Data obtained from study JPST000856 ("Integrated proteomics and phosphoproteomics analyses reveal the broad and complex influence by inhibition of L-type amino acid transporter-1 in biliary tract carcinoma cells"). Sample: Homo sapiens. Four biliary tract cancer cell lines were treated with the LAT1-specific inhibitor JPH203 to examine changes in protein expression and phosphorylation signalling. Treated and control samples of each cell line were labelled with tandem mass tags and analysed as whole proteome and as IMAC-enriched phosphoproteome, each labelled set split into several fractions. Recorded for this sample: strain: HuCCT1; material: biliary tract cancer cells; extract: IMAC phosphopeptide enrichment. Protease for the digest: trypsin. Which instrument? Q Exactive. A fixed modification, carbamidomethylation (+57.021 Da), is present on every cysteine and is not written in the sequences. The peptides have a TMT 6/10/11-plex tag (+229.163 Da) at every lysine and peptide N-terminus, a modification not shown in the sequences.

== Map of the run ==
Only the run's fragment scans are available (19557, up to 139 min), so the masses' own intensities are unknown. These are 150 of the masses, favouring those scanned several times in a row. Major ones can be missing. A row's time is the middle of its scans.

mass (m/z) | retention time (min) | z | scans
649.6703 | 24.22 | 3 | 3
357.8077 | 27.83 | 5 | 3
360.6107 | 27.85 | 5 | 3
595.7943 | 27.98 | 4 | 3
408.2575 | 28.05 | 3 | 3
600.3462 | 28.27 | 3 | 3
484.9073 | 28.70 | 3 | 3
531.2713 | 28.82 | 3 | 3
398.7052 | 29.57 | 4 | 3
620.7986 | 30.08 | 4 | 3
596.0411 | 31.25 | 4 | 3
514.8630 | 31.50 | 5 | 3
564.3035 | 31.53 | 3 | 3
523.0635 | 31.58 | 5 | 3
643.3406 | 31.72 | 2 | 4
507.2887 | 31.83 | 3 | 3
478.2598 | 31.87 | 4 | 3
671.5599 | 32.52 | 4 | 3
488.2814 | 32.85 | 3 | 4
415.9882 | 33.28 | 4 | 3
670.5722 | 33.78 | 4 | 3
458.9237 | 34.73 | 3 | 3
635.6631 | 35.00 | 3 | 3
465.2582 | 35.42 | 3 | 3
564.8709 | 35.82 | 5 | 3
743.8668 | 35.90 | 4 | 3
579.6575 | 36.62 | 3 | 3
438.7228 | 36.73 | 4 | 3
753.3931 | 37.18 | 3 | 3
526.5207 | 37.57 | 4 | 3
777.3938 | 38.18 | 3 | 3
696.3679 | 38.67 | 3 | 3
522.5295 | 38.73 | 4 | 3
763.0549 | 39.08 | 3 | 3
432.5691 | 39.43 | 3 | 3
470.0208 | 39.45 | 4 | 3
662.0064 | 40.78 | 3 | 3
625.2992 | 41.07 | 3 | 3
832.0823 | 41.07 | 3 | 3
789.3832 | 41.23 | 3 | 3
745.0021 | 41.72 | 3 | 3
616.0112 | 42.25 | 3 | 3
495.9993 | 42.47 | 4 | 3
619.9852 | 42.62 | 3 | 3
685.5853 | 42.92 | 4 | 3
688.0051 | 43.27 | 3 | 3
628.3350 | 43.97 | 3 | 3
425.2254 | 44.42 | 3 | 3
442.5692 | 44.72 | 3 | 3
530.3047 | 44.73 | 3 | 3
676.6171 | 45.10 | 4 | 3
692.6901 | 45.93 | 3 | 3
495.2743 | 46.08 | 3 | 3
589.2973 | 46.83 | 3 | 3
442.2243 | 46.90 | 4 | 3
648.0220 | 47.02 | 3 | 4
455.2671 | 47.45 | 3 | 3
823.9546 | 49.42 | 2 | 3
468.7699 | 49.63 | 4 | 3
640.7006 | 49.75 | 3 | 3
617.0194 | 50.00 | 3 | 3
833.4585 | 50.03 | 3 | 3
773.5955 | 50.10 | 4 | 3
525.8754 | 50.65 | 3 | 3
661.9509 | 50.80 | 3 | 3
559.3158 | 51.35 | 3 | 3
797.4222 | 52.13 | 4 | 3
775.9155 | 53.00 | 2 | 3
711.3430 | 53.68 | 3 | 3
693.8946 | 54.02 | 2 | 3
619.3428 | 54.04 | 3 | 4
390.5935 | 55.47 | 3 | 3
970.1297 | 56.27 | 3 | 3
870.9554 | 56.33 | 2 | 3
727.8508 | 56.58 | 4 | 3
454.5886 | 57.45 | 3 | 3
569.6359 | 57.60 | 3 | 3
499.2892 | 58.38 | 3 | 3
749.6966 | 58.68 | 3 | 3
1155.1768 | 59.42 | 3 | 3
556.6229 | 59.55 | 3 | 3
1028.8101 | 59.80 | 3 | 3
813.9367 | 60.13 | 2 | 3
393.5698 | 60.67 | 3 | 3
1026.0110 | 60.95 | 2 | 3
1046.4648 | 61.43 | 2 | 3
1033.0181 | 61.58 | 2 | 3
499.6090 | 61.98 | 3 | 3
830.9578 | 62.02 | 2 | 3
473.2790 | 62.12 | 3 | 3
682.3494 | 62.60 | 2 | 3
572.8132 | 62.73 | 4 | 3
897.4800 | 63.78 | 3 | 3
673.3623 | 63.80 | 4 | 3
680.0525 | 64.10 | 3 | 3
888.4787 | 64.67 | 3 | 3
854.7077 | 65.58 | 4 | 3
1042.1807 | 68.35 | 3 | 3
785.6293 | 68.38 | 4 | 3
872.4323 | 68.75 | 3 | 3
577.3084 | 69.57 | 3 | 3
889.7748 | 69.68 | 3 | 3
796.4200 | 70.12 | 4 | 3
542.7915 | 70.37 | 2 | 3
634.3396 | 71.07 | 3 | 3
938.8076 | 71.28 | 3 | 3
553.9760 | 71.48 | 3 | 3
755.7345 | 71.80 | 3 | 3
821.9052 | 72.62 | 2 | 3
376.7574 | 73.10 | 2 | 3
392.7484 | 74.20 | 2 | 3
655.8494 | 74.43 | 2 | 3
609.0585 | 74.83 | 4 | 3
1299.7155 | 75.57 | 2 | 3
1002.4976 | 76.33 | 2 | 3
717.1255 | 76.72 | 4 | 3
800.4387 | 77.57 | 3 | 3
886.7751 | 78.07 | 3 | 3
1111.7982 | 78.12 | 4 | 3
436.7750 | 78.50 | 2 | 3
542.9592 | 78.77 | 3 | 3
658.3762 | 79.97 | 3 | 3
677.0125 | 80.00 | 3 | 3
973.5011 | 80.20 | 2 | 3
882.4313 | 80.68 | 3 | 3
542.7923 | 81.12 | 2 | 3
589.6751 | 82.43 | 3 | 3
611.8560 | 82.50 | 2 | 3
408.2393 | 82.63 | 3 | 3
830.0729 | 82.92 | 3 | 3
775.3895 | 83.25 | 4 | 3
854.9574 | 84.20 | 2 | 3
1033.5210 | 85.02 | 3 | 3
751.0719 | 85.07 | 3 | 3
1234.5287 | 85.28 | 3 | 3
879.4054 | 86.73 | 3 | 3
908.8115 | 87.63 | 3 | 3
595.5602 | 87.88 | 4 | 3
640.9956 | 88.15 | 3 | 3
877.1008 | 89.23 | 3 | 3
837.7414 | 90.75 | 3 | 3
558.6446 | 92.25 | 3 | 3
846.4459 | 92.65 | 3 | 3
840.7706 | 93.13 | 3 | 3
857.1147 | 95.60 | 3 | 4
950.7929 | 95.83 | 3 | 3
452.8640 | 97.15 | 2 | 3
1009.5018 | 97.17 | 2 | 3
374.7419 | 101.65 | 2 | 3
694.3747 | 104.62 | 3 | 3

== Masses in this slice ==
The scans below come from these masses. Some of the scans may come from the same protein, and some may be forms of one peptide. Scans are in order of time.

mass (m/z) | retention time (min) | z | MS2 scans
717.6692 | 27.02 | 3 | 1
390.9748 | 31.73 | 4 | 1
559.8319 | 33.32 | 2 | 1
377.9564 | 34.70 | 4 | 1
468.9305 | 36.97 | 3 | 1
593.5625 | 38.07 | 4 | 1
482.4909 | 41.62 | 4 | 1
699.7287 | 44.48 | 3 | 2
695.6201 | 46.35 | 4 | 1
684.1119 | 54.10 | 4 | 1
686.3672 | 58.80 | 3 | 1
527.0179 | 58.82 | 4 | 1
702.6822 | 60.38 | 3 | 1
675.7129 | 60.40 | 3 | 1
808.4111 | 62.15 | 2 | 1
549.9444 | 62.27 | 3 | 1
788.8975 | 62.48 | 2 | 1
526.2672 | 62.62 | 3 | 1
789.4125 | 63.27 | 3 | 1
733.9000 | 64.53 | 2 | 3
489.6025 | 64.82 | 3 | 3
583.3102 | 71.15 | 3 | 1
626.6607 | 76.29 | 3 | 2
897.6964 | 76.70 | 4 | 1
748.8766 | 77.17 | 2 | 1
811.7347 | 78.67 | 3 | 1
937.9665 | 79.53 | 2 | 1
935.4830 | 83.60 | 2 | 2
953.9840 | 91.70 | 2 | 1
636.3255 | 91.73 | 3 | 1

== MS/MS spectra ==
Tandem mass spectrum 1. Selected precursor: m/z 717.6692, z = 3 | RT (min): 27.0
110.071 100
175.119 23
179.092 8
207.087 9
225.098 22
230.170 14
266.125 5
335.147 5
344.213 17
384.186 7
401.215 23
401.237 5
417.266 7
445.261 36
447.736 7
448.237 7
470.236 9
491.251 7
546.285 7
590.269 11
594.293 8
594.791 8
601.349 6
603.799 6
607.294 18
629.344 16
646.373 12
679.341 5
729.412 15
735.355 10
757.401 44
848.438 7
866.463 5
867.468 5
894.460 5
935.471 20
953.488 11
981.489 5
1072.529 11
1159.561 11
Interpretation: NTPSQHSHSIQHS(+79.97)PER
Reliability: confident, 99%
Protein: Bcl-2-associated transcription factor 1 (BCLAF1, Q9NYF8)
Peak annotations:
110.071 → imm. H
757.401 → b(5)
445.261 → b(2)
401.215 → y(3)
175.119 → y(1)
225.098 → internal HS
935.471 → y(8)-98
607.294 → y(5)-98
344.213 → b(1)
629.344 → b(4)
729.412 → a(5)
230.170 → cleaved tag
1159.561 → y(10)-98
1072.529 → y(9)-98
735.355 → y(6)-98
470.236 → y(4)-98
207.087 → internal HS-18
594.791 → b(9)-18(2+) M+1
594.293 → b(9)-18(2+)
491.251 → b(7)(2+)
848.438 → y(7)-98
448.237 → b(6)(2+) M+1
384.186 → y(3)-17
447.736 → b(6)(2+)
417.266 → a(2)
601.349 → a(4)
867.468 → a(6) M+1
981.489 → b(7)
866.463 → a(6)
266.125 → internal QH
894.460 → b(6)

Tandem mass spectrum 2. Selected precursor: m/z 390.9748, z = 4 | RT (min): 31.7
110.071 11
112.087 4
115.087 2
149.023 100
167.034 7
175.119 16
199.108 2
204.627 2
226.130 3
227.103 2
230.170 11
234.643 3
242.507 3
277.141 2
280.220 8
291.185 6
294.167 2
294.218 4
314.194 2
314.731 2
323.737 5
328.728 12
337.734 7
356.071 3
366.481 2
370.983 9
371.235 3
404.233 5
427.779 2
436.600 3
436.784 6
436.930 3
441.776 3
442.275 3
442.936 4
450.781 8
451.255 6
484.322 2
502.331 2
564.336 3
Interpretation: KS(+79.97)PEIHRR
Reliability: confident, 99%
Protein: Bcl-2-associated transcription factor 1 (BCLAF1, Q9NYF8) (or a close relative)
Peak annotations:
175.119 → y(1)
328.728 → b(2)-98(2+)
110.071 → imm. H
230.170 → cleaved tag
291.185 → y(4)(2+)
451.255 → y(3)-17
404.233 → y(6)(2+)
112.087 → imm. R-17
294.218 → b(1)(2+)
564.336 → y(4)-17
226.130 → y(3)-17(2+)
441.776 → b(4)-98(2+)
234.643 → y(3)(2+)
366.481 → parent-98(4+)
314.194 → y(2)-17

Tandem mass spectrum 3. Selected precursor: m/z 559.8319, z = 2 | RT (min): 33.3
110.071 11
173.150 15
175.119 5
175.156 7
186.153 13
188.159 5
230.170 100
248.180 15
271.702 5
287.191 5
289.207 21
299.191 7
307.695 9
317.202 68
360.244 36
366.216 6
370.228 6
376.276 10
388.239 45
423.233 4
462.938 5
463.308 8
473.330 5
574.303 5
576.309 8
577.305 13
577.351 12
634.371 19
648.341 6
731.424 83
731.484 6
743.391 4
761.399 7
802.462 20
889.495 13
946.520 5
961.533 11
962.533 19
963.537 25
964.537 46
Interpretation: SAPGGGSK
Reliability: confident, 99%
Protein: Nucleophosmin (NPM1, P06748)
Peak annotations:
230.170 → cleaved tag
731.424 → y(6)
317.202 → b(1)
388.239 → b(2)
360.244 → a(2)
289.207 → a(1)
802.462 → y(7)
634.371 → y(5)
577.351 → y(4)
376.276 → y(1)
463.308 → y(2)
370.228 → b(2)-18
366.216 → y(6)(2+)
743.391 → b(7)

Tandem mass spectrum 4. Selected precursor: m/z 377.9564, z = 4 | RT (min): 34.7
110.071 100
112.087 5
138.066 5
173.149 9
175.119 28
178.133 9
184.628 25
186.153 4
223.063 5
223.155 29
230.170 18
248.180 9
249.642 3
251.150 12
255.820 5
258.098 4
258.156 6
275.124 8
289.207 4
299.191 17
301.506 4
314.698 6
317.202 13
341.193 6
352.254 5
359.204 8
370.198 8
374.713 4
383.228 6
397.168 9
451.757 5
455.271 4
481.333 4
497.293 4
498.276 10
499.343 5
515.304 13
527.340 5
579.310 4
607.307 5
Interpretation: S(+79.97)PIHHIPSRR
Reliability: confident, 99%
Protein: Bcl-2-associated transcription factor 1 (BCLAF1, Q9NYF8)
Peak annotations:
110.071 → imm. H
223.155 → internal IH-28
175.119 → y(1)
230.170 → cleaved tag
515.304 → y(4)
251.150 → internal IH
498.276 → y(4)-17
397.168 → b(1)
275.124 → internal HH
258.156 → y(4)(2+)
314.698 → y(5)(2+)
341.193 → internal PSR
383.228 → y(6)(2+)
451.757 → y(7)(2+)
112.087 → imm. R-17
255.820 → y(6)(3+)
607.307 → b(3)
579.310 → a(3)
301.506 → y(7)(3+)
497.293 → y(4)-18
374.713 → y(6)-17(2+)
249.642 → y(4)-17(2+)

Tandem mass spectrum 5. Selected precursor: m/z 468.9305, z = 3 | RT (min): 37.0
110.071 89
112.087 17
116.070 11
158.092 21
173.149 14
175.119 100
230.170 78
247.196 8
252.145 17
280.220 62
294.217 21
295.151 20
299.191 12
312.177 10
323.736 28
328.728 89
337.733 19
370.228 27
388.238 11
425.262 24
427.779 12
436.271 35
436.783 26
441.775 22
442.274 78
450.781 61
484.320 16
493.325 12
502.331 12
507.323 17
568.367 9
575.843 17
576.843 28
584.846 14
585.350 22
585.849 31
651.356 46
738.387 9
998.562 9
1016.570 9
Interpretation: KS(+79.97)PEIHR
Reliability: confident, 99%
Protein: Bcl-2-associated transcription factor 1 (BCLAF1, Q9NYF8) (or a close relative)
Peak annotations:
175.119 → y(1)
328.728 → b(2)-98(2+)
110.071 → imm. H
230.170 → cleaved tag
651.356 → y(5)
436.271 → parent-98(3+)
425.262 → y(3)
441.775 → b(4)-98(2+)
294.217 → b(1)(2+)
158.092 → y(1)-17
295.151 → y(2)-17
112.087 → imm. R-17
312.177 → y(2)

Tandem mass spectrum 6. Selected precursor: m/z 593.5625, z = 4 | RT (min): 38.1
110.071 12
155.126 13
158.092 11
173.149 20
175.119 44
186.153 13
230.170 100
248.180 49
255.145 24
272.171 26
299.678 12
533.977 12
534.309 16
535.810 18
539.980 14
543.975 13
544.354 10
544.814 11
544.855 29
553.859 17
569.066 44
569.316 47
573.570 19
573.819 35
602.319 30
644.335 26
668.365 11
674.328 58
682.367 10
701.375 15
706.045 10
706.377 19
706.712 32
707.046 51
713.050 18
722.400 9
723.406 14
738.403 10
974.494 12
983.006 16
Interpretation: SNQN(+0.98)GKDS(+79.97)KPSSTPR
Reliability: likely, 75%
Lower-ranked matches: other (unlikely, 25%)
Protein: Nucleophosmin (NPM1, P06748), if the peptide is right
Peak annotations:
230.170 → cleaved tag
674.328 → b(4)
569.316 → parent-98(4+) M+1
569.066 → parent-98(4+)
175.119 → y(1)
602.319 → b(7)(2+)
272.171 → y(2)
644.335 → y(6)
255.145 → y(2)-17
158.092 → y(1)-17

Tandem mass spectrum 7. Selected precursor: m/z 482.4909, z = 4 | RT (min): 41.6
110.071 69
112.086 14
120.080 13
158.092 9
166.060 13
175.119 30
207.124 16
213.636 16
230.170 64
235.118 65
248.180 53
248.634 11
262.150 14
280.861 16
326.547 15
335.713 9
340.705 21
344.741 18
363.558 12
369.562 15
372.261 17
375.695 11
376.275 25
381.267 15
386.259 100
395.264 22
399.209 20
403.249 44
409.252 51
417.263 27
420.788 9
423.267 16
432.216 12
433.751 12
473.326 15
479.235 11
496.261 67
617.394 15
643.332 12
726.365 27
Interpretation: TKT(+79.97)PHT(+79.97)FPHSR
Reliability: probable, 95%
Protein: Pericentriolar material 1 protein (PCM1, Q15154)
Peak annotations:
386.259 → b(3)-98(2+)
110.071 → imm. H
496.261 → y(4)
235.118 → internal PH
230.170 → cleaved tag
175.119 → y(1)
726.365 → y(6)-98
399.209 → y(3)
344.741 → b(2)(2+)
207.124 → internal PH-28
112.086 → imm. R-17
262.150 → y(2)
120.080 → imm. F
643.332 → y(5)
432.216 → y(7)-98(2+)
248.634 → y(4)(2+)
479.235 → y(4)-17
158.092 → y(1)-17

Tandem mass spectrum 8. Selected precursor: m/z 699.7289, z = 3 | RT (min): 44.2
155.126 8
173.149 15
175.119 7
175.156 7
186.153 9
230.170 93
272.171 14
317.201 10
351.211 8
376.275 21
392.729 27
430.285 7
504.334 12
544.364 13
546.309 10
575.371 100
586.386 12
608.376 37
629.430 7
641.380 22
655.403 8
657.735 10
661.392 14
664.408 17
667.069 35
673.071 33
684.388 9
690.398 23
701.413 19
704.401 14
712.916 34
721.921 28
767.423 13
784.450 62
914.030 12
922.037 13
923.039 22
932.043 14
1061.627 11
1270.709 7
Interpretation: SIRDT(+79.97)PAKN(+0.98)AQK
Reliability: probable, 90%
Protein: Nucleophosmin (NPM1, P06748)
Peak annotations:
575.371 → y(3)
230.170 → cleaved tag
784.450 → b(5)-98
608.376 → y(7)(2+)
667.069 → parent-98(3+)
712.916 → b(9)-98(2+)
392.729 → b(5)-98(2+)
690.398 → y(4)
641.380 → internal PAKN(+0.98)
376.275 → y(1)
701.413 → b(4)
586.386 → b(3)
504.334 → y(2)
317.201 → b(1)
684.388 → b(4)-17
655.403 → b(8)-98(2+)
351.211 → b(4)(2+)
430.285 → b(2)

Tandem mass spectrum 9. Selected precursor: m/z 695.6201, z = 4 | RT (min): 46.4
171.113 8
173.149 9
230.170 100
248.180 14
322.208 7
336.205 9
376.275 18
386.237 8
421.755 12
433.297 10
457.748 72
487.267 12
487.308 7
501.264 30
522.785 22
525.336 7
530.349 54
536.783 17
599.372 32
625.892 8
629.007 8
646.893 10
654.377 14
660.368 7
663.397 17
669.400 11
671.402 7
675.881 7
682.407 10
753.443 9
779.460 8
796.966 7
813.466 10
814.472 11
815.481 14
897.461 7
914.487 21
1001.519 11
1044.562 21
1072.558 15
Interpretation: RVGEQDSAPT(+79.97)QEKPTSPGK
Reliability: possible, 55%
Lower-ranked matches: RVGEQDSAPTQEKPTS(+79.97)PGK (unlikely, 35%)
Same sequence; the site is what is uncertain.
Protein: Sorbin and SH3 domain-containing protein 1 (SORBS1, Q9BX66)
Peak annotations for the leading candidate:
230.170 → cleaved tag
457.748 → b(6)(2+)
530.349 → y(3)
599.372 → y(4)-18
501.264 → b(7)(2+)
1044.562 → a(8)
914.487 → b(6)
376.275 → y(1)
536.783 → b(8)(2+)
1072.558 → b(8)
815.481 → y(6)
654.377 → b(4)-17
1001.519 → b(7)
433.297 → y(2)
336.205 → b(4)(2+)
487.308 → internal EK
897.461 → b(6)-17
525.336 → b(3)-17
671.402 → b(4)

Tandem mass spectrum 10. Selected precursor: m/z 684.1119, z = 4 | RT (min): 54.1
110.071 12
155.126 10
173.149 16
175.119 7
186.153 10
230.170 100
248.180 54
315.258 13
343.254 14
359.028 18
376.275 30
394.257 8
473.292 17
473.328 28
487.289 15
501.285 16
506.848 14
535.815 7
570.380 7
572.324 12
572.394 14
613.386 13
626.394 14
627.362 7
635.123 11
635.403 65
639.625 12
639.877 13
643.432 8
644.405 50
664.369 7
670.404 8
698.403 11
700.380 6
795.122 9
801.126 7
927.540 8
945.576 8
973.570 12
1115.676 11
Interpretation: KAEGEPQEES(+79.97)PLKS(+79.97)K
Reliability: likely, 80%
Lower-ranked matches: other (unlikely, 20%)
Protein: Bcl-2-associated transcription factor 1 (BCLAF1, Q9NYF8), if the peptide is right
Peak annotations:
230.170 → cleaved tag
376.275 → y(1)
487.289 → b(5)(2+)
506.848 → y(5)-98(2+)
973.570 → b(5)
394.257 → b(3)(2+)
945.576 → a(5)
664.369 → b(8)(2+)
535.815 → b(6)(2+)

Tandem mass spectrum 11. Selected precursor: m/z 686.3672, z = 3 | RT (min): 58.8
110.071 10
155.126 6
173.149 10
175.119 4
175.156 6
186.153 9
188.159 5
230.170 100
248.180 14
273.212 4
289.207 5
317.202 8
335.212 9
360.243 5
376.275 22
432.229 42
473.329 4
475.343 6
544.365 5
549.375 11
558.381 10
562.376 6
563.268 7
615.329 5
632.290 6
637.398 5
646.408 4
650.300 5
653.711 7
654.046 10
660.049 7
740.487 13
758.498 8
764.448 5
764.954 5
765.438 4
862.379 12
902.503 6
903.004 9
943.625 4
Interpretation: no peptide assigned

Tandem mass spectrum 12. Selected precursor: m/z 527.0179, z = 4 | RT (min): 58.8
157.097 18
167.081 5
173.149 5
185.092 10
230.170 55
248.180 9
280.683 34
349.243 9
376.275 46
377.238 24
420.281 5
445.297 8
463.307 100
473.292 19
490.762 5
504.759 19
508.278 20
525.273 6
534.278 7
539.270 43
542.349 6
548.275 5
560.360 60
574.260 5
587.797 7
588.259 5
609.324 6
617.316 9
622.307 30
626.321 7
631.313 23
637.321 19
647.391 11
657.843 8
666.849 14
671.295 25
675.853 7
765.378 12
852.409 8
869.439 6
Interpretation: FMEQSRS(+79.97)PSVSPSK
Reliability: confident, 98%
Protein: Syndetin (VPS50, Q96JG6)
Peak annotations:
463.307 → y(2)
560.360 → y(3)
230.170 → cleaved tag
376.275 → y(1)
539.270 → b(7)-98(2+)
280.683 → y(3)(2+)
671.295 → b(9)-18(2+)
377.238 → b(1)
631.313 → b(9)-98(2+)
508.278 → b(2)
637.321 → b(3)
504.759 → b(6)(2+)
157.097 → internal PS-28
765.378 → b(4)
647.391 → y(4)
185.092 → internal PS
349.243 → a(1)
852.409 → b(5)
445.297 → y(2)-18
587.797 → b(8)-98(2+)
609.324 → a(3)
542.349 → y(3)-18
588.259 → b(7)(2+)
167.081 → internal PS-18

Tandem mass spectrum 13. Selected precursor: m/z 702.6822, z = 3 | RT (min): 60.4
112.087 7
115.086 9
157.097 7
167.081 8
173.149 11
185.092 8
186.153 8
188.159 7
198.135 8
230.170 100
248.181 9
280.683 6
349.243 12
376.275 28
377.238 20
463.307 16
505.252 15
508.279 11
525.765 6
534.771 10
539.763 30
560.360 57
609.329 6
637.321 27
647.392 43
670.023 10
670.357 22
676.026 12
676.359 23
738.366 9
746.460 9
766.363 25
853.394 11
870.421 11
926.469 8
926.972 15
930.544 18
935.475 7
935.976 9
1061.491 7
Compared with scan 12, the neutral mass is about 0.98 Da heavier. Recurring here: that scan's b(1), b(2), b(3), y(1), y(2), y(3), y(3)(2+) and y(4). Shifted by that mass: scan 12's b(4) to 766.363.
Interpretation: FMEQ(+0.98)S(+79.97)RSPSVSPSK
Reliability: likely, 80%
Lower-ranked matches: FMEQSRS(+79.97)PSVSPSK isolated at M+1 (unlikely, 5%)
Protein: Syndetin (VPS50, Q96JG6)
Peak annotations for the leading candidate:
230.170 → cleaved tag
560.360 → y(3)
647.392 → y(4)
539.763 → b(7)-98(2+)
376.275 → y(1)
637.321 → b(3)
766.363 → b(4)
670.357 → parent-98(3+) M+1
377.238 → b(1)
930.544 → y(7)
463.307 → y(2)
349.243 → a(1)
508.279 → b(2)
670.023 → parent-98(3+)
738.366 → a(4)
746.460 → y(5)
185.092 → internal SP
167.081 → internal SP-18
157.097 → internal SP-28
112.087 → imm. R-17
609.329 → a(3)
280.683 → y(3)(2+)

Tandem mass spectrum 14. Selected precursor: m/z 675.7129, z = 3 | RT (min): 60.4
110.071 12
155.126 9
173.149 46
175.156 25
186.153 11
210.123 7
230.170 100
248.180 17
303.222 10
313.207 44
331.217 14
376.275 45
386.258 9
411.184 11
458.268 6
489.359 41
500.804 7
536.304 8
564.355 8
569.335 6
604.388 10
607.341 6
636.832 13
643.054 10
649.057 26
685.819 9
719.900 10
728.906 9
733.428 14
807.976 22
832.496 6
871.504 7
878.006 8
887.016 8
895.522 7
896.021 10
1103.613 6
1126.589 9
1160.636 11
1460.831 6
Interpretation: T(+79.97)PKGPSSVEDIK
Reliability: confident, 99%
Protein: Nucleophosmin (NPM1, P06748)
Peak annotations:
230.170 → cleaved tag
376.275 → y(1)
489.359 → y(2)
807.976 → y(11)(2+)
733.428 → y(4)
1160.636 → y(9)
411.184 → b(1)
604.388 → y(3)
643.054 → parent-98(3+)
719.900 → b(10)-98(2+)
1103.613 → y(8)
832.496 → y(5)

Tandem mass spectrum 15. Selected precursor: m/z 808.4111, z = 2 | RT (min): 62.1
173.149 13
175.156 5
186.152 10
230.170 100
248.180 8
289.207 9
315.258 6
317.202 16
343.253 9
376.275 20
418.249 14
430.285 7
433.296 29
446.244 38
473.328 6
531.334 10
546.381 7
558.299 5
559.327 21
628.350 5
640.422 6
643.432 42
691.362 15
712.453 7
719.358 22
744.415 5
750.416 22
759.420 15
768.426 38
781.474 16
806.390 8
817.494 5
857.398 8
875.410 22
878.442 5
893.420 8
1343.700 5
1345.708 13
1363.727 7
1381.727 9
Interpretation: SELCSS(+79.97)PLGK
Reliability: confident, 99%
Protein: Little elongation complex subunit 1 (ICE1, Q9Y2F5)
Peak annotations:
230.170 → cleaved tag
643.432 → y(4)
446.244 → b(2)
433.296 → y(2)
875.410 → b(6)-98
719.358 → b(4)
559.327 → b(3)
376.275 → y(1)
317.202 → b(1)
759.420 → parent-98(2+)
691.362 → a(4)
418.249 → a(2)
531.334 → a(3)
289.207 → a(1)
806.390 → b(5)
546.381 → y(3)
712.453 → y(5)-98

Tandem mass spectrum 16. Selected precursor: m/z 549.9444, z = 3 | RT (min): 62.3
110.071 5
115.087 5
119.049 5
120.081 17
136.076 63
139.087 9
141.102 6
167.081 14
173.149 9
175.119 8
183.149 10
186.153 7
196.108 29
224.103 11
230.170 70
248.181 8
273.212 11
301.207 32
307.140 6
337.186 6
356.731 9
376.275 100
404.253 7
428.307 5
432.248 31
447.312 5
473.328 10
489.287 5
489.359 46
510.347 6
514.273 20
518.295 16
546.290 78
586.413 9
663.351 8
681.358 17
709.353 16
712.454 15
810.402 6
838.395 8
Interpretation: AMNYEGS(+79.97)PIK
Reliability: confident, 99%
Protein: Nucleophosmin (NPM1, P06748)
Peak annotations:
376.275 → y(1)
546.290 → b(3)
230.170 → cleaved tag
136.076 → imm. Y
489.359 → y(2)
301.207 → b(1)
432.248 → b(2)
681.358 → a(4)
518.295 → a(3)
709.353 → b(4)
712.454 → y(5)-98
273.212 → a(1)
586.413 → y(3)
356.731 → y(5)-98(2+)
838.395 → b(5)
404.253 → a(2)
810.402 → a(5)

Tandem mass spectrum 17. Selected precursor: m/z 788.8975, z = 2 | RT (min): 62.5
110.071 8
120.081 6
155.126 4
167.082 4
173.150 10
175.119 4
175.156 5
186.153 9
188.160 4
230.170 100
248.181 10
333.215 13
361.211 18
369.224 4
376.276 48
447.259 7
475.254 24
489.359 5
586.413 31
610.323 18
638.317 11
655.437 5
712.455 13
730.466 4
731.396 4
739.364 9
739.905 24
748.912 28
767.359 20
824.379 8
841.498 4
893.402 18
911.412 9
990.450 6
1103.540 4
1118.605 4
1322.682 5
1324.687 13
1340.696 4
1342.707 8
Relative to scan 16, this peptide measures about 71.03 Da lighter. The peaks in common include that scan's y(1), y(2) and y(3). Moved by the same mass: scan 16's b(2) to 361.211 (b(1) here), b(3) to 475.254 (b(2) here), b(4) to 638.317 (b(3) here), b(5) to 767.359 (b(4) here).
Interpretation: MNYEGS(+79.97)PIK
Reliability: confident, 99%
Protein: Nucleophosmin (NPM1, P06748)
Peak annotations:
230.170 → cleaved tag
376.276 → y(1)
586.413 → y(3)
739.905 → parent-98(2+)
475.254 → b(2)
767.359 → b(4)
893.402 → b(6)-98
361.211 → b(1)
610.323 → a(3)
333.215 → a(1)
712.455 → y(5)-98
638.317 → b(3)
739.364 → a(4)
824.379 → b(5)
447.259 → a(2)
990.450 → b(7)-98
489.359 → y(2)
655.437 → y(4)-98
841.498 → y(6)-98
1118.605 → y(8)-98
1103.540 → b(8)-98

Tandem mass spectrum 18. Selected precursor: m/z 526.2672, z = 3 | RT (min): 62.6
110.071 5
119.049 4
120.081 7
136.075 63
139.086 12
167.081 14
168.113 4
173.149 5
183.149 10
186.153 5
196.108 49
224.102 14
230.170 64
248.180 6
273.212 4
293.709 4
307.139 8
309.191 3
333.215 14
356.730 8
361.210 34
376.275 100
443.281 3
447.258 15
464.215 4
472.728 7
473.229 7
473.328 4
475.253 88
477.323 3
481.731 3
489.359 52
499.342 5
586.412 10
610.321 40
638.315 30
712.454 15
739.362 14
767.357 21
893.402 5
The same neutral mass as scan 17, at another charge and at about the same time. Recurring here: scan 17's b(1), b(2), b(3), b(4), y(1), y(2) and y(3).
Interpretation: MNYEGS(+79.97)PIK
Reliability: confident, 99%
Protein: Nucleophosmin (NPM1, P06748)
Peak annotations:
376.275 → y(1)
475.253 → b(2)
230.170 → cleaved tag
136.075 → imm. Y
489.359 → y(2)
610.321 → a(3)
361.210 → b(1)
638.315 → b(3)
767.357 → b(4)
447.258 → a(2)
712.454 → y(5)-98
333.215 → a(1)
739.362 → a(4)
586.412 → y(3)
356.730 → y(5)-98(2+)
893.402 → b(6)-98
293.709 → y(3)(2+)

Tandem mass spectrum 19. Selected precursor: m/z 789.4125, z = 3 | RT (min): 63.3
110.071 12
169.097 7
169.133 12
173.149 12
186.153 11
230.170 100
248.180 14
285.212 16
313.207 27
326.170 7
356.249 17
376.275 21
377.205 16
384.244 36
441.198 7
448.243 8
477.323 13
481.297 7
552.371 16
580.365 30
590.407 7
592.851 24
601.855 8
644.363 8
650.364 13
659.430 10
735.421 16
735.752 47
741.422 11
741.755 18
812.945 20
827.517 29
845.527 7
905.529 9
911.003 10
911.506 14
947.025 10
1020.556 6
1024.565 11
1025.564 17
Interpretation: M(+15.99)APVPLDDSNRPAS(+79.97)LTK
Reliability: possible, 55%
Lower-ranked matches: M(+15.99)APVPLDDS(+79.97)NRPASLTK (possible, 40%)
Same sequence; the site is what is uncertain.
Protein: Bcl-2-associated transcription factor 1 (BCLAF1, Q9NYF8)
Peak annotations for the leading candidate:
230.170 → cleaved tag
384.244 → b(2)-64
580.365 → b(4)-64
827.517 → y(6)-98
592.851 → y(9)-98(2+)
376.275 → y(1)
812.945 → y(13)-98(2+)
377.205 → b(1)
911.506 → y(15)-98(2+) M+1
650.364 → y(10)-98(2+)
477.323 → y(2)
741.422 → b(5)
659.430 → y(4)-98
911.003 → y(15)-98(2+)
905.529 → b(7)-64
448.243 → b(2)
644.363 → b(4)
326.170 → internal PLD
590.407 → y(3)
481.297 → b(3)-64
441.198 → internal PLDD
1020.556 → b(8)-64

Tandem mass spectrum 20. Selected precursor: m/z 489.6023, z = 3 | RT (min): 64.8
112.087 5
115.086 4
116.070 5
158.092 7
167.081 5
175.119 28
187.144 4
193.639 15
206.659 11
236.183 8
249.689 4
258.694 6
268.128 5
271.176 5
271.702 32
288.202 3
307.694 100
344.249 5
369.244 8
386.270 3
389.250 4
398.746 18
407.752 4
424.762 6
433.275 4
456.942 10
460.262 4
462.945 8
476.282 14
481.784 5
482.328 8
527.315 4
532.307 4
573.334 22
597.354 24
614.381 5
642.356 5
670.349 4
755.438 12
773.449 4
Interpretation: RIDIS(+79.97)PSTLR
Reliability: confident, 99%
Protein: Bcl-2-associated transcription factor 1 (BCLAF1, Q9NYF8)
Peak annotations:
307.694 → b(3)(2+)
175.119 → y(1)
597.354 → b(3)-17
573.334 → y(5)
398.746 → b(5)-98(2+)
193.639 → b(1)(2+)
476.282 → y(4)
755.438 → y(7)-98
456.942 → parent-98(3+)
482.328 → b(2)-17
158.092 → y(1)-17
642.356 → y(6)-98
614.381 → b(3)
271.176 → y(2)-17
112.087 → imm. R-17
389.250 → y(3)
288.202 → y(2)
386.270 → b(1)

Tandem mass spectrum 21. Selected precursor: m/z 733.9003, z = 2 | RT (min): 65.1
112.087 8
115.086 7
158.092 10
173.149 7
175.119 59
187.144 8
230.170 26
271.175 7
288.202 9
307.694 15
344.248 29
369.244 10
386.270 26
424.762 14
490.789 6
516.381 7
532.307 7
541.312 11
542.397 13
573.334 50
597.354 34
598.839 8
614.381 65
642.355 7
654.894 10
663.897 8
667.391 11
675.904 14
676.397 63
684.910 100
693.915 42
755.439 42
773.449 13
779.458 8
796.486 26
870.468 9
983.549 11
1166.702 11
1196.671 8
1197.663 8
Same neutral mass as scan 20, at another charge and at about the same time. Shared peaks include that scan's b(1), b(3), y(1), y(2) and y(5).
Interpretation: RIDIS(+79.97)PSTLR
Reliability: confident, 99%
Protein: Bcl-2-associated transcription factor 1 (BCLAF1, Q9NYF8)
Peak annotations:
684.910 → parent-98(2+)
614.381 → b(3)
175.119 → y(1)
573.334 → y(5)
755.439 → y(7)-98
597.354 → b(3)-17
230.170 → cleaved tag
386.270 → b(1)
796.486 → b(5)-98
541.312 → b(8)-98(2+)
983.549 → y(9)-98
158.092 → y(1)-17
288.202 → y(2)
870.468 → y(8)-98
112.087 → imm. R-17
271.175 → y(2)-17
642.355 → y(6)-98
490.789 → b(7)-98(2+)

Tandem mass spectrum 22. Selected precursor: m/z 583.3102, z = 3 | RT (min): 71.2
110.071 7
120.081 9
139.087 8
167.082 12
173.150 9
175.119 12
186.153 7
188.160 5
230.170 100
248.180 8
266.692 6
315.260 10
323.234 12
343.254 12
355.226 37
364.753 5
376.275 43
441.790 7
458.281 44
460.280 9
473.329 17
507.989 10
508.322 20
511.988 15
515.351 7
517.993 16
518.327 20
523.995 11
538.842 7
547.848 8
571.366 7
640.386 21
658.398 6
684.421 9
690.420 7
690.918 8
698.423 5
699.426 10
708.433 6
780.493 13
Interpretation: IDISPS(+79.97)T(+79.97)LRK
Reliability: likely, 65%
Lower-ranked matches: IDIS(+79.97)PST(+79.97)LRK (unlikely, 25%); IDIS(+79.97)PS(+79.97)TLRK (unlikely, 5%)
Same sequence; the site is what is uncertain.
Protein: Bcl-2-associated transcription factor 1 (BCLAF1, Q9NYF8)
Peak annotations for the leading candidate:
230.170 → cleaved tag
458.281 → b(2)
376.275 → y(1)
640.386 → b(4)-18
323.234 → y(3)(2+)
343.254 → b(1)
315.260 → a(1)
515.351 → y(2)-17
571.366 → b(3)
266.692 → y(2)(2+)
658.398 → b(4)
364.753 → y(4)-98(2+)

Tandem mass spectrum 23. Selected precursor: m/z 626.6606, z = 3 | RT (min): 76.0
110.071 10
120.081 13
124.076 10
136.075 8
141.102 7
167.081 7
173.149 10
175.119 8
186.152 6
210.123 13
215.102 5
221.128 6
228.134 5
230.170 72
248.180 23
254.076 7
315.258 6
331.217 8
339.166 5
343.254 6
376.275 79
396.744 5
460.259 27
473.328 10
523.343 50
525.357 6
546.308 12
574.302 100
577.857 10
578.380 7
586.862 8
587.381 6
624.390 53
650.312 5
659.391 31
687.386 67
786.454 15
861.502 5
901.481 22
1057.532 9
Interpretation: TENLVDSS(+79.97)VTFK
Reliability: possible, 60%
Lower-ranked matches: TENLVDS(+79.97)SVTFK (unlikely, 35%)
Same sequence; the site is what is uncertain.
Protein: Vesicle-associated membrane protein 7 (VAMP7, P51809)
Peak annotations for the leading candidate:
574.302 → b(3)
376.275 → y(1)
230.170 → cleaved tag
687.386 → b(4)
624.390 → y(3)
523.343 → y(2)
659.391 → a(4)
460.259 → b(2)
901.481 → b(6)
786.454 → b(5)
120.081 → imm. F
546.308 → a(3)
1057.532 → b(8)-98
331.217 → b(1)
228.134 → internal NL
396.744 → y(5)-98(2+)
215.102 → internal VD

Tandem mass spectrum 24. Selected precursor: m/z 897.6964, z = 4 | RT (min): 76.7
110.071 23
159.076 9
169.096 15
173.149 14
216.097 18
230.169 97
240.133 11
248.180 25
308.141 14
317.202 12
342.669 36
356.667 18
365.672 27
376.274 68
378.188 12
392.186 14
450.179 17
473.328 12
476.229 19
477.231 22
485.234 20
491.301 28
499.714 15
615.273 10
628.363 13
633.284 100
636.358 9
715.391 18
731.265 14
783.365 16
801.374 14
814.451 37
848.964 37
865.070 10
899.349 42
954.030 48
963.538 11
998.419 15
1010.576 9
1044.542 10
Interpretation: SCSS(+79.97)PAVSAVSQLPLS(+79.97)PKETVESHDK
Reliability: likely, 65%
Lower-ranked matches: SCS(+79.97)SPAVSAVSQLPLS(+79.97)PKETVESHDK (unlikely, 30%)
Same sequence; the site is what is uncertain.
Protein: Little elongation complex subunit 1 (ICE1, Q9Y2F5)
Peak annotations for the leading candidate:
633.284 → b(4)-98
230.169 → cleaved tag
376.274 → y(1)
954.030 → y(13)-98(2+)
899.349 → b(6)
848.964 → y(11)-98(2+)
814.451 → y(10)(2+)
491.301 → y(2)
110.071 → imm. H
477.231 → b(2)
216.097 → internal SQ
715.391 → y(4)
998.419 → b(7)
169.096 → internal PA
801.374 → b(6)-98
731.265 → b(4)
628.363 → y(3)
317.202 → b(1)
1044.542 → y(7)
159.076 → internal SA
1010.576 → y(14)-98(2+)

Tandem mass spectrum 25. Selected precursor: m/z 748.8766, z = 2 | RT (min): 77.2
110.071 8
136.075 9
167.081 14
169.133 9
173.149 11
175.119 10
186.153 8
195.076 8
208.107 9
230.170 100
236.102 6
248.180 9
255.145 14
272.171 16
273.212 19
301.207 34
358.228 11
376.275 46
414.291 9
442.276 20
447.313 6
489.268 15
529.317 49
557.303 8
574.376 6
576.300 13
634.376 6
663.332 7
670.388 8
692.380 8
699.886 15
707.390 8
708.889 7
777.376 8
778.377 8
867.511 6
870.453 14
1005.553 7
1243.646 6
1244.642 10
Interpretation: ALDYFS(+79.97)DK
Reliability: confident, 99%
Protein: Bcl-2-associated transcription factor 1 (BCLAF1, Q9NYF8)
Peak annotations:
230.170 → cleaved tag
529.317 → b(3)
376.275 → y(1)
301.207 → b(1)
273.212 → a(1)
699.886 → parent-98(2+)
870.453 → y(5)-98
414.291 → b(2)
136.075 → imm. Y
707.390 → y(4)-98
692.380 → b(4)

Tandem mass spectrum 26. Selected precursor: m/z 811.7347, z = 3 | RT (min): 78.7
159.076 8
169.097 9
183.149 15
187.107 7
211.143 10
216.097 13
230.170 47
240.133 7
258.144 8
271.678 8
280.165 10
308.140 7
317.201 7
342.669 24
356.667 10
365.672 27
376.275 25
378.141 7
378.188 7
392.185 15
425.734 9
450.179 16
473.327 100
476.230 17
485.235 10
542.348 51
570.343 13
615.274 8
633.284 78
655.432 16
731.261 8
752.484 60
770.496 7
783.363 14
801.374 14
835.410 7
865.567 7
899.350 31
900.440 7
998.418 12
Interpretation: SCSS(+79.97)PAVSAVSQLPLS(+79.97)PK
Reliability: likely, 75%
Lower-ranked matches: SCS(+79.97)SPAVSAVSQLPLS(+79.97)PK (unlikely, 25%)
Same sequence; the site is what is uncertain.
Protein: Little elongation complex subunit 1 (ICE1, Q9Y2F5)
Peak annotations for the leading candidate:
473.327 → y(2)
633.284 → b(4)-98
752.484 → y(5)-98
542.348 → y(3)-98
230.170 → cleaved tag
899.350 → b(6)
376.275 → y(1)
655.432 → y(4)-98
183.149 → internal LP-28
801.374 → b(6)-98
216.097 → internal SQ
998.418 → b(7)
211.143 → internal LP
169.097 → internal PA
425.734 → y(5)(2+)
159.076 → internal SA
258.144 → internal AVS
271.678 → y(3)-98(2+)
731.261 → b(4)
187.107 → internal VS
240.133 → internal AVS-18
317.201 → b(1)
865.567 → y(6)-98
900.440 → b(7)-98
378.141 → internal PLS(+79.97)

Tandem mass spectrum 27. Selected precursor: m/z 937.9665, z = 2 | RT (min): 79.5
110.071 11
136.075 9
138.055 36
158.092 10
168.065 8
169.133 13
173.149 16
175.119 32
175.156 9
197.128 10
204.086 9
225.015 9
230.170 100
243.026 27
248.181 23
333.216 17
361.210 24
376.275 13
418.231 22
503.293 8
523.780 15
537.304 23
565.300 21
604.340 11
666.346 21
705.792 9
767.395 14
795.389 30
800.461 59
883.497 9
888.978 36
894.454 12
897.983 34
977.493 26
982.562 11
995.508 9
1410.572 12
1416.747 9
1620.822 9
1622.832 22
Interpretation: MGFTEVT(+79.97)PVTGASLR
Reliability: confident, 99%
Protein: Double-stranded RNA-specific adenosine deaminase (ADAR, P55265)
Peak annotations:
230.170 → cleaved tag
800.461 → y(8)
888.978 → parent-98(2+)
175.119 → y(1)
795.389 → b(5)
977.493 → b(7)-98
361.210 → b(1)
537.304 → a(3)
418.231 → b(2)
565.300 → b(3)
666.346 → b(4)
333.216 → a(1)
767.395 → a(5)
169.133 → internal PV-28
894.454 → b(6)
982.562 → y(10)-98
604.340 → y(6)
197.128 → internal PV
158.092 → y(1)-17
1416.747 → y(14)-98
883.497 → y(9)-98
503.293 → y(5)

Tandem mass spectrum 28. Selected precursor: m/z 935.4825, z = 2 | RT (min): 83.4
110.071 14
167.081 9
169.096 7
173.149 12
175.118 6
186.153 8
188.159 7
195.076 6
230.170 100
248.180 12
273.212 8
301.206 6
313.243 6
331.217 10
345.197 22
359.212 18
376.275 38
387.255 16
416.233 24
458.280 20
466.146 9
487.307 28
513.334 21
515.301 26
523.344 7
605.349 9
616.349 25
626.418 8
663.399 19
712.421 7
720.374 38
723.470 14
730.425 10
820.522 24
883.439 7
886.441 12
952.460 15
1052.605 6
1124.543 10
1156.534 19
Interpretation: DLFDYS(+79.97)PPLHK
Reliability: confident, 99%
Protein: Bcl-2-associated transcription factor 1 (BCLAF1, Q9NYF8)
Peak annotations:
230.170 → cleaved tag
720.374 → b(4)
376.275 → y(1)
820.522 → y(5)
345.197 → b(1)
513.334 → y(2)
458.280 → b(2)
952.460 → b(6)-98
723.470 → y(4)
110.071 → imm. H
605.349 → b(3)
626.418 → y(3)
883.439 → b(5)
1052.605 → y(7)-98

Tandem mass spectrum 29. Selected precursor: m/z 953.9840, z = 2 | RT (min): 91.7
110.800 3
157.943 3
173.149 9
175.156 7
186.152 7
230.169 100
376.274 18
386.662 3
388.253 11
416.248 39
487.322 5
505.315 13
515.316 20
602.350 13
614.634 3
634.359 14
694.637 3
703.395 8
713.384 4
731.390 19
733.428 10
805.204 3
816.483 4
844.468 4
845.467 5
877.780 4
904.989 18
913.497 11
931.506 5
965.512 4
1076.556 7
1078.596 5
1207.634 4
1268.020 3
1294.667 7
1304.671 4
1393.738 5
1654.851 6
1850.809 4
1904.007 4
Interpretation: WVSELS(+79.97)YVEEK
Reliability: confident, 99%
Protein: Pericentriolar material 1 protein (PCM1, Q15154)
Peak annotations:
230.169 → cleaved tag
416.248 → b(1)
515.316 → b(2)
731.390 → b(4)
904.989 → parent-98(2+)
376.274 → y(1)
634.359 → y(3)
602.350 → b(3)
505.315 → y(2)
388.253 → a(1)
913.497 → b(6)-98
733.428 → y(4)
703.395 → a(4)
1076.556 → b(7)-98
1294.667 → y(9)-98
487.322 → a(2)
1078.596 → y(7)-98
1393.738 → y(10)-98
965.512 → y(6)-98
713.384 → b(4)-18
816.483 → a(5)
844.468 → b(5)
1304.671 → b(9)-98
1207.634 → y(8)-98

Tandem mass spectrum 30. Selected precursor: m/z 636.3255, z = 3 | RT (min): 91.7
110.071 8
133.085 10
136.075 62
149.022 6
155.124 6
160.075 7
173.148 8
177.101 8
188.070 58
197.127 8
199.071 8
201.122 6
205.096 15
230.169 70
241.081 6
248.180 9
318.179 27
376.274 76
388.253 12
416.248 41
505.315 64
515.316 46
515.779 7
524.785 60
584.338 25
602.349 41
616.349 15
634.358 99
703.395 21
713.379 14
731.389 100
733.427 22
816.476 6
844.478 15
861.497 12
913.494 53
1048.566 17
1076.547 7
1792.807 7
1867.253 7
Same neutral mass as scan 29, at another charge and at about the same time. Shared peaks include scan 29's b(2), b(3), b(4), b(5), y(1), y(2), y(3) and y(4).
Interpretation: WVSELS(+79.97)YVEEK
Reliability: probable, 95%
Lower-ranked matches: WVSELSY(+79.97)VEEK (unlikely, 5%)
Same sequence; the site is what is uncertain.
Protein: Pericentriolar material 1 protein (PCM1, Q15154)
Peak annotations for the leading candidate:
731.389 → b(4)
634.358 → y(3)
376.274 → y(1)
230.169 → cleaved tag
505.315 → y(2)
136.075 → imm. Y
913.494 → b(6)-98
515.316 → b(2)
416.248 → b(1)
602.349 → b(3)
584.338 → b(3)-18
733.427 → y(4)
703.395 → a(4)
616.349 → y(3)-18
844.478 → b(5)
713.379 → b(4)-18
388.253 → a(1)
816.476 → a(5)

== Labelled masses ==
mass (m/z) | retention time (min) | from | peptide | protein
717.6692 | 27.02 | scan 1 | NTPSQHSHSIQHS(+79.97)PER | BCLAF1
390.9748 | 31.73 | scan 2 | KS(+79.97)PEIHRR | BCLAF1 (or a close relative)
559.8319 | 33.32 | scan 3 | SAPGGGSK | NPM1
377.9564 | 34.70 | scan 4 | S(+79.97)PIHHIPSRR | BCLAF1
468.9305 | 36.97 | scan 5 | KS(+79.97)PEIHR | BCLAF1 (or a close relative)
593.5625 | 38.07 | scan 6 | SNQN(+0.98)GKDS(+79.97)KPSSTPR (uncertain) | NPM1, if the peptide is right
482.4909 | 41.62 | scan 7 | TKT(+79.97)PHT(+79.97)FPHSR | PCM1
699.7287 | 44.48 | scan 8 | SIRDT(+79.97)PAKN(+0.98)AQK | NPM1
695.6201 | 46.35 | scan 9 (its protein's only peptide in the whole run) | RVGEQDSAPT(+79.97)QEKPTSPGK (site uncertain) | SORBS1 (rests on one peptide)
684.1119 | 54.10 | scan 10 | KAEGEPQEES(+79.97)PLKS(+79.97)K (uncertain) | BCLAF1, if the peptide is right
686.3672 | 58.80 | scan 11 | unassigned | -
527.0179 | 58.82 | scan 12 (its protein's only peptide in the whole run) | FMEQSRS(+79.97)PSVSPSK | VPS50 (rests on one peptide)
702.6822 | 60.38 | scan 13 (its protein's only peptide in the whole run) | FMEQ(+0.98)S(+79.97)RSPSVSPSK (modification uncertain) | VPS50 (rests on one peptide)
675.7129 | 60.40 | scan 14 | T(+79.97)PKGPSSVEDIK | NPM1
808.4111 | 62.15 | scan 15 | SELCSS(+79.97)PLGK | ICE1
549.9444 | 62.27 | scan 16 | AMNYEGS(+79.97)PIK | NPM1
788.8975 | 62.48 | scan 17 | MNYEGS(+79.97)PIK | NPM1
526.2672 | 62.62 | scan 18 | MNYEGS(+79.97)PIK | NPM1
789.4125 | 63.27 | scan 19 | M(+15.99)APVPLDDSNRPAS(+79.97)LTK (site uncertain) | BCLAF1
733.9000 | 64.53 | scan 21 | RIDIS(+79.97)PSTLR | BCLAF1
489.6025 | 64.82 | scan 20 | RIDIS(+79.97)PSTLR | BCLAF1
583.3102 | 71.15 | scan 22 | IDISPS(+79.97)T(+79.97)LRK (site uncertain) | BCLAF1
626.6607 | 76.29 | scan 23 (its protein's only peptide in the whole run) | TENLVDSS(+79.97)VTFK (site uncertain) | VAMP7 (rests on one peptide)
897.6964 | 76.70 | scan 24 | SCSS(+79.97)PAVSAVSQLPLS(+79.97)PKETVESHDK (site uncertain) | ICE1
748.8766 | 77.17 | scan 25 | ALDYFS(+79.97)DK | BCLAF1
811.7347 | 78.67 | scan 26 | SCSS(+79.97)PAVSAVSQLPLS(+79.97)PK (site uncertain) | ICE1
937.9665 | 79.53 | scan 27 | MGFTEVT(+79.97)PVTGASLR | ADAR
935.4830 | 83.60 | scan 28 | DLFDYS(+79.97)PPLHK | BCLAF1
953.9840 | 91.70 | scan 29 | WVSELS(+79.97)YVEEK | PCM1
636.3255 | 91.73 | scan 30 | WVSELS(+79.97)YVEEK (site uncertain) | PCM1

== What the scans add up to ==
- Scans 1, 2, 4, 5, 19, 20, 21, 22, 25 and 28: 9 peptides of Bcl-2-associated transcription factor 1 (BCLAF1, Q9NYF8). These scans cover residues 256-271, 290-299, 380-387, 507-517, 551-567 and 647-664 of its 920 residues. 2 of the peptides could also come from a close relative. Scan 10 may belong here too.
- Scans 3, 8, 14, 16, 17 and 18: 5 peptides of Nucleophosmin (NPM1, P06748). These scans cover residues 64-73, 143-150, 195-206 and 237-248 of its 294 residues. Scan 6 may belong here too.
- Scans 7, 29 and 30: 2 peptides of Pericentriolar material 1 protein (PCM1, Q15154). These scans cover residues 77-87 and 986-996 of its 2024 residues.
- Scans 15, 24 and 26: 3 peptides of Little elongation complex subunit 1 (ICE1, Q9Y2F5). These scans cover residues 528-537 and 1888-1913 of its 2266 residues.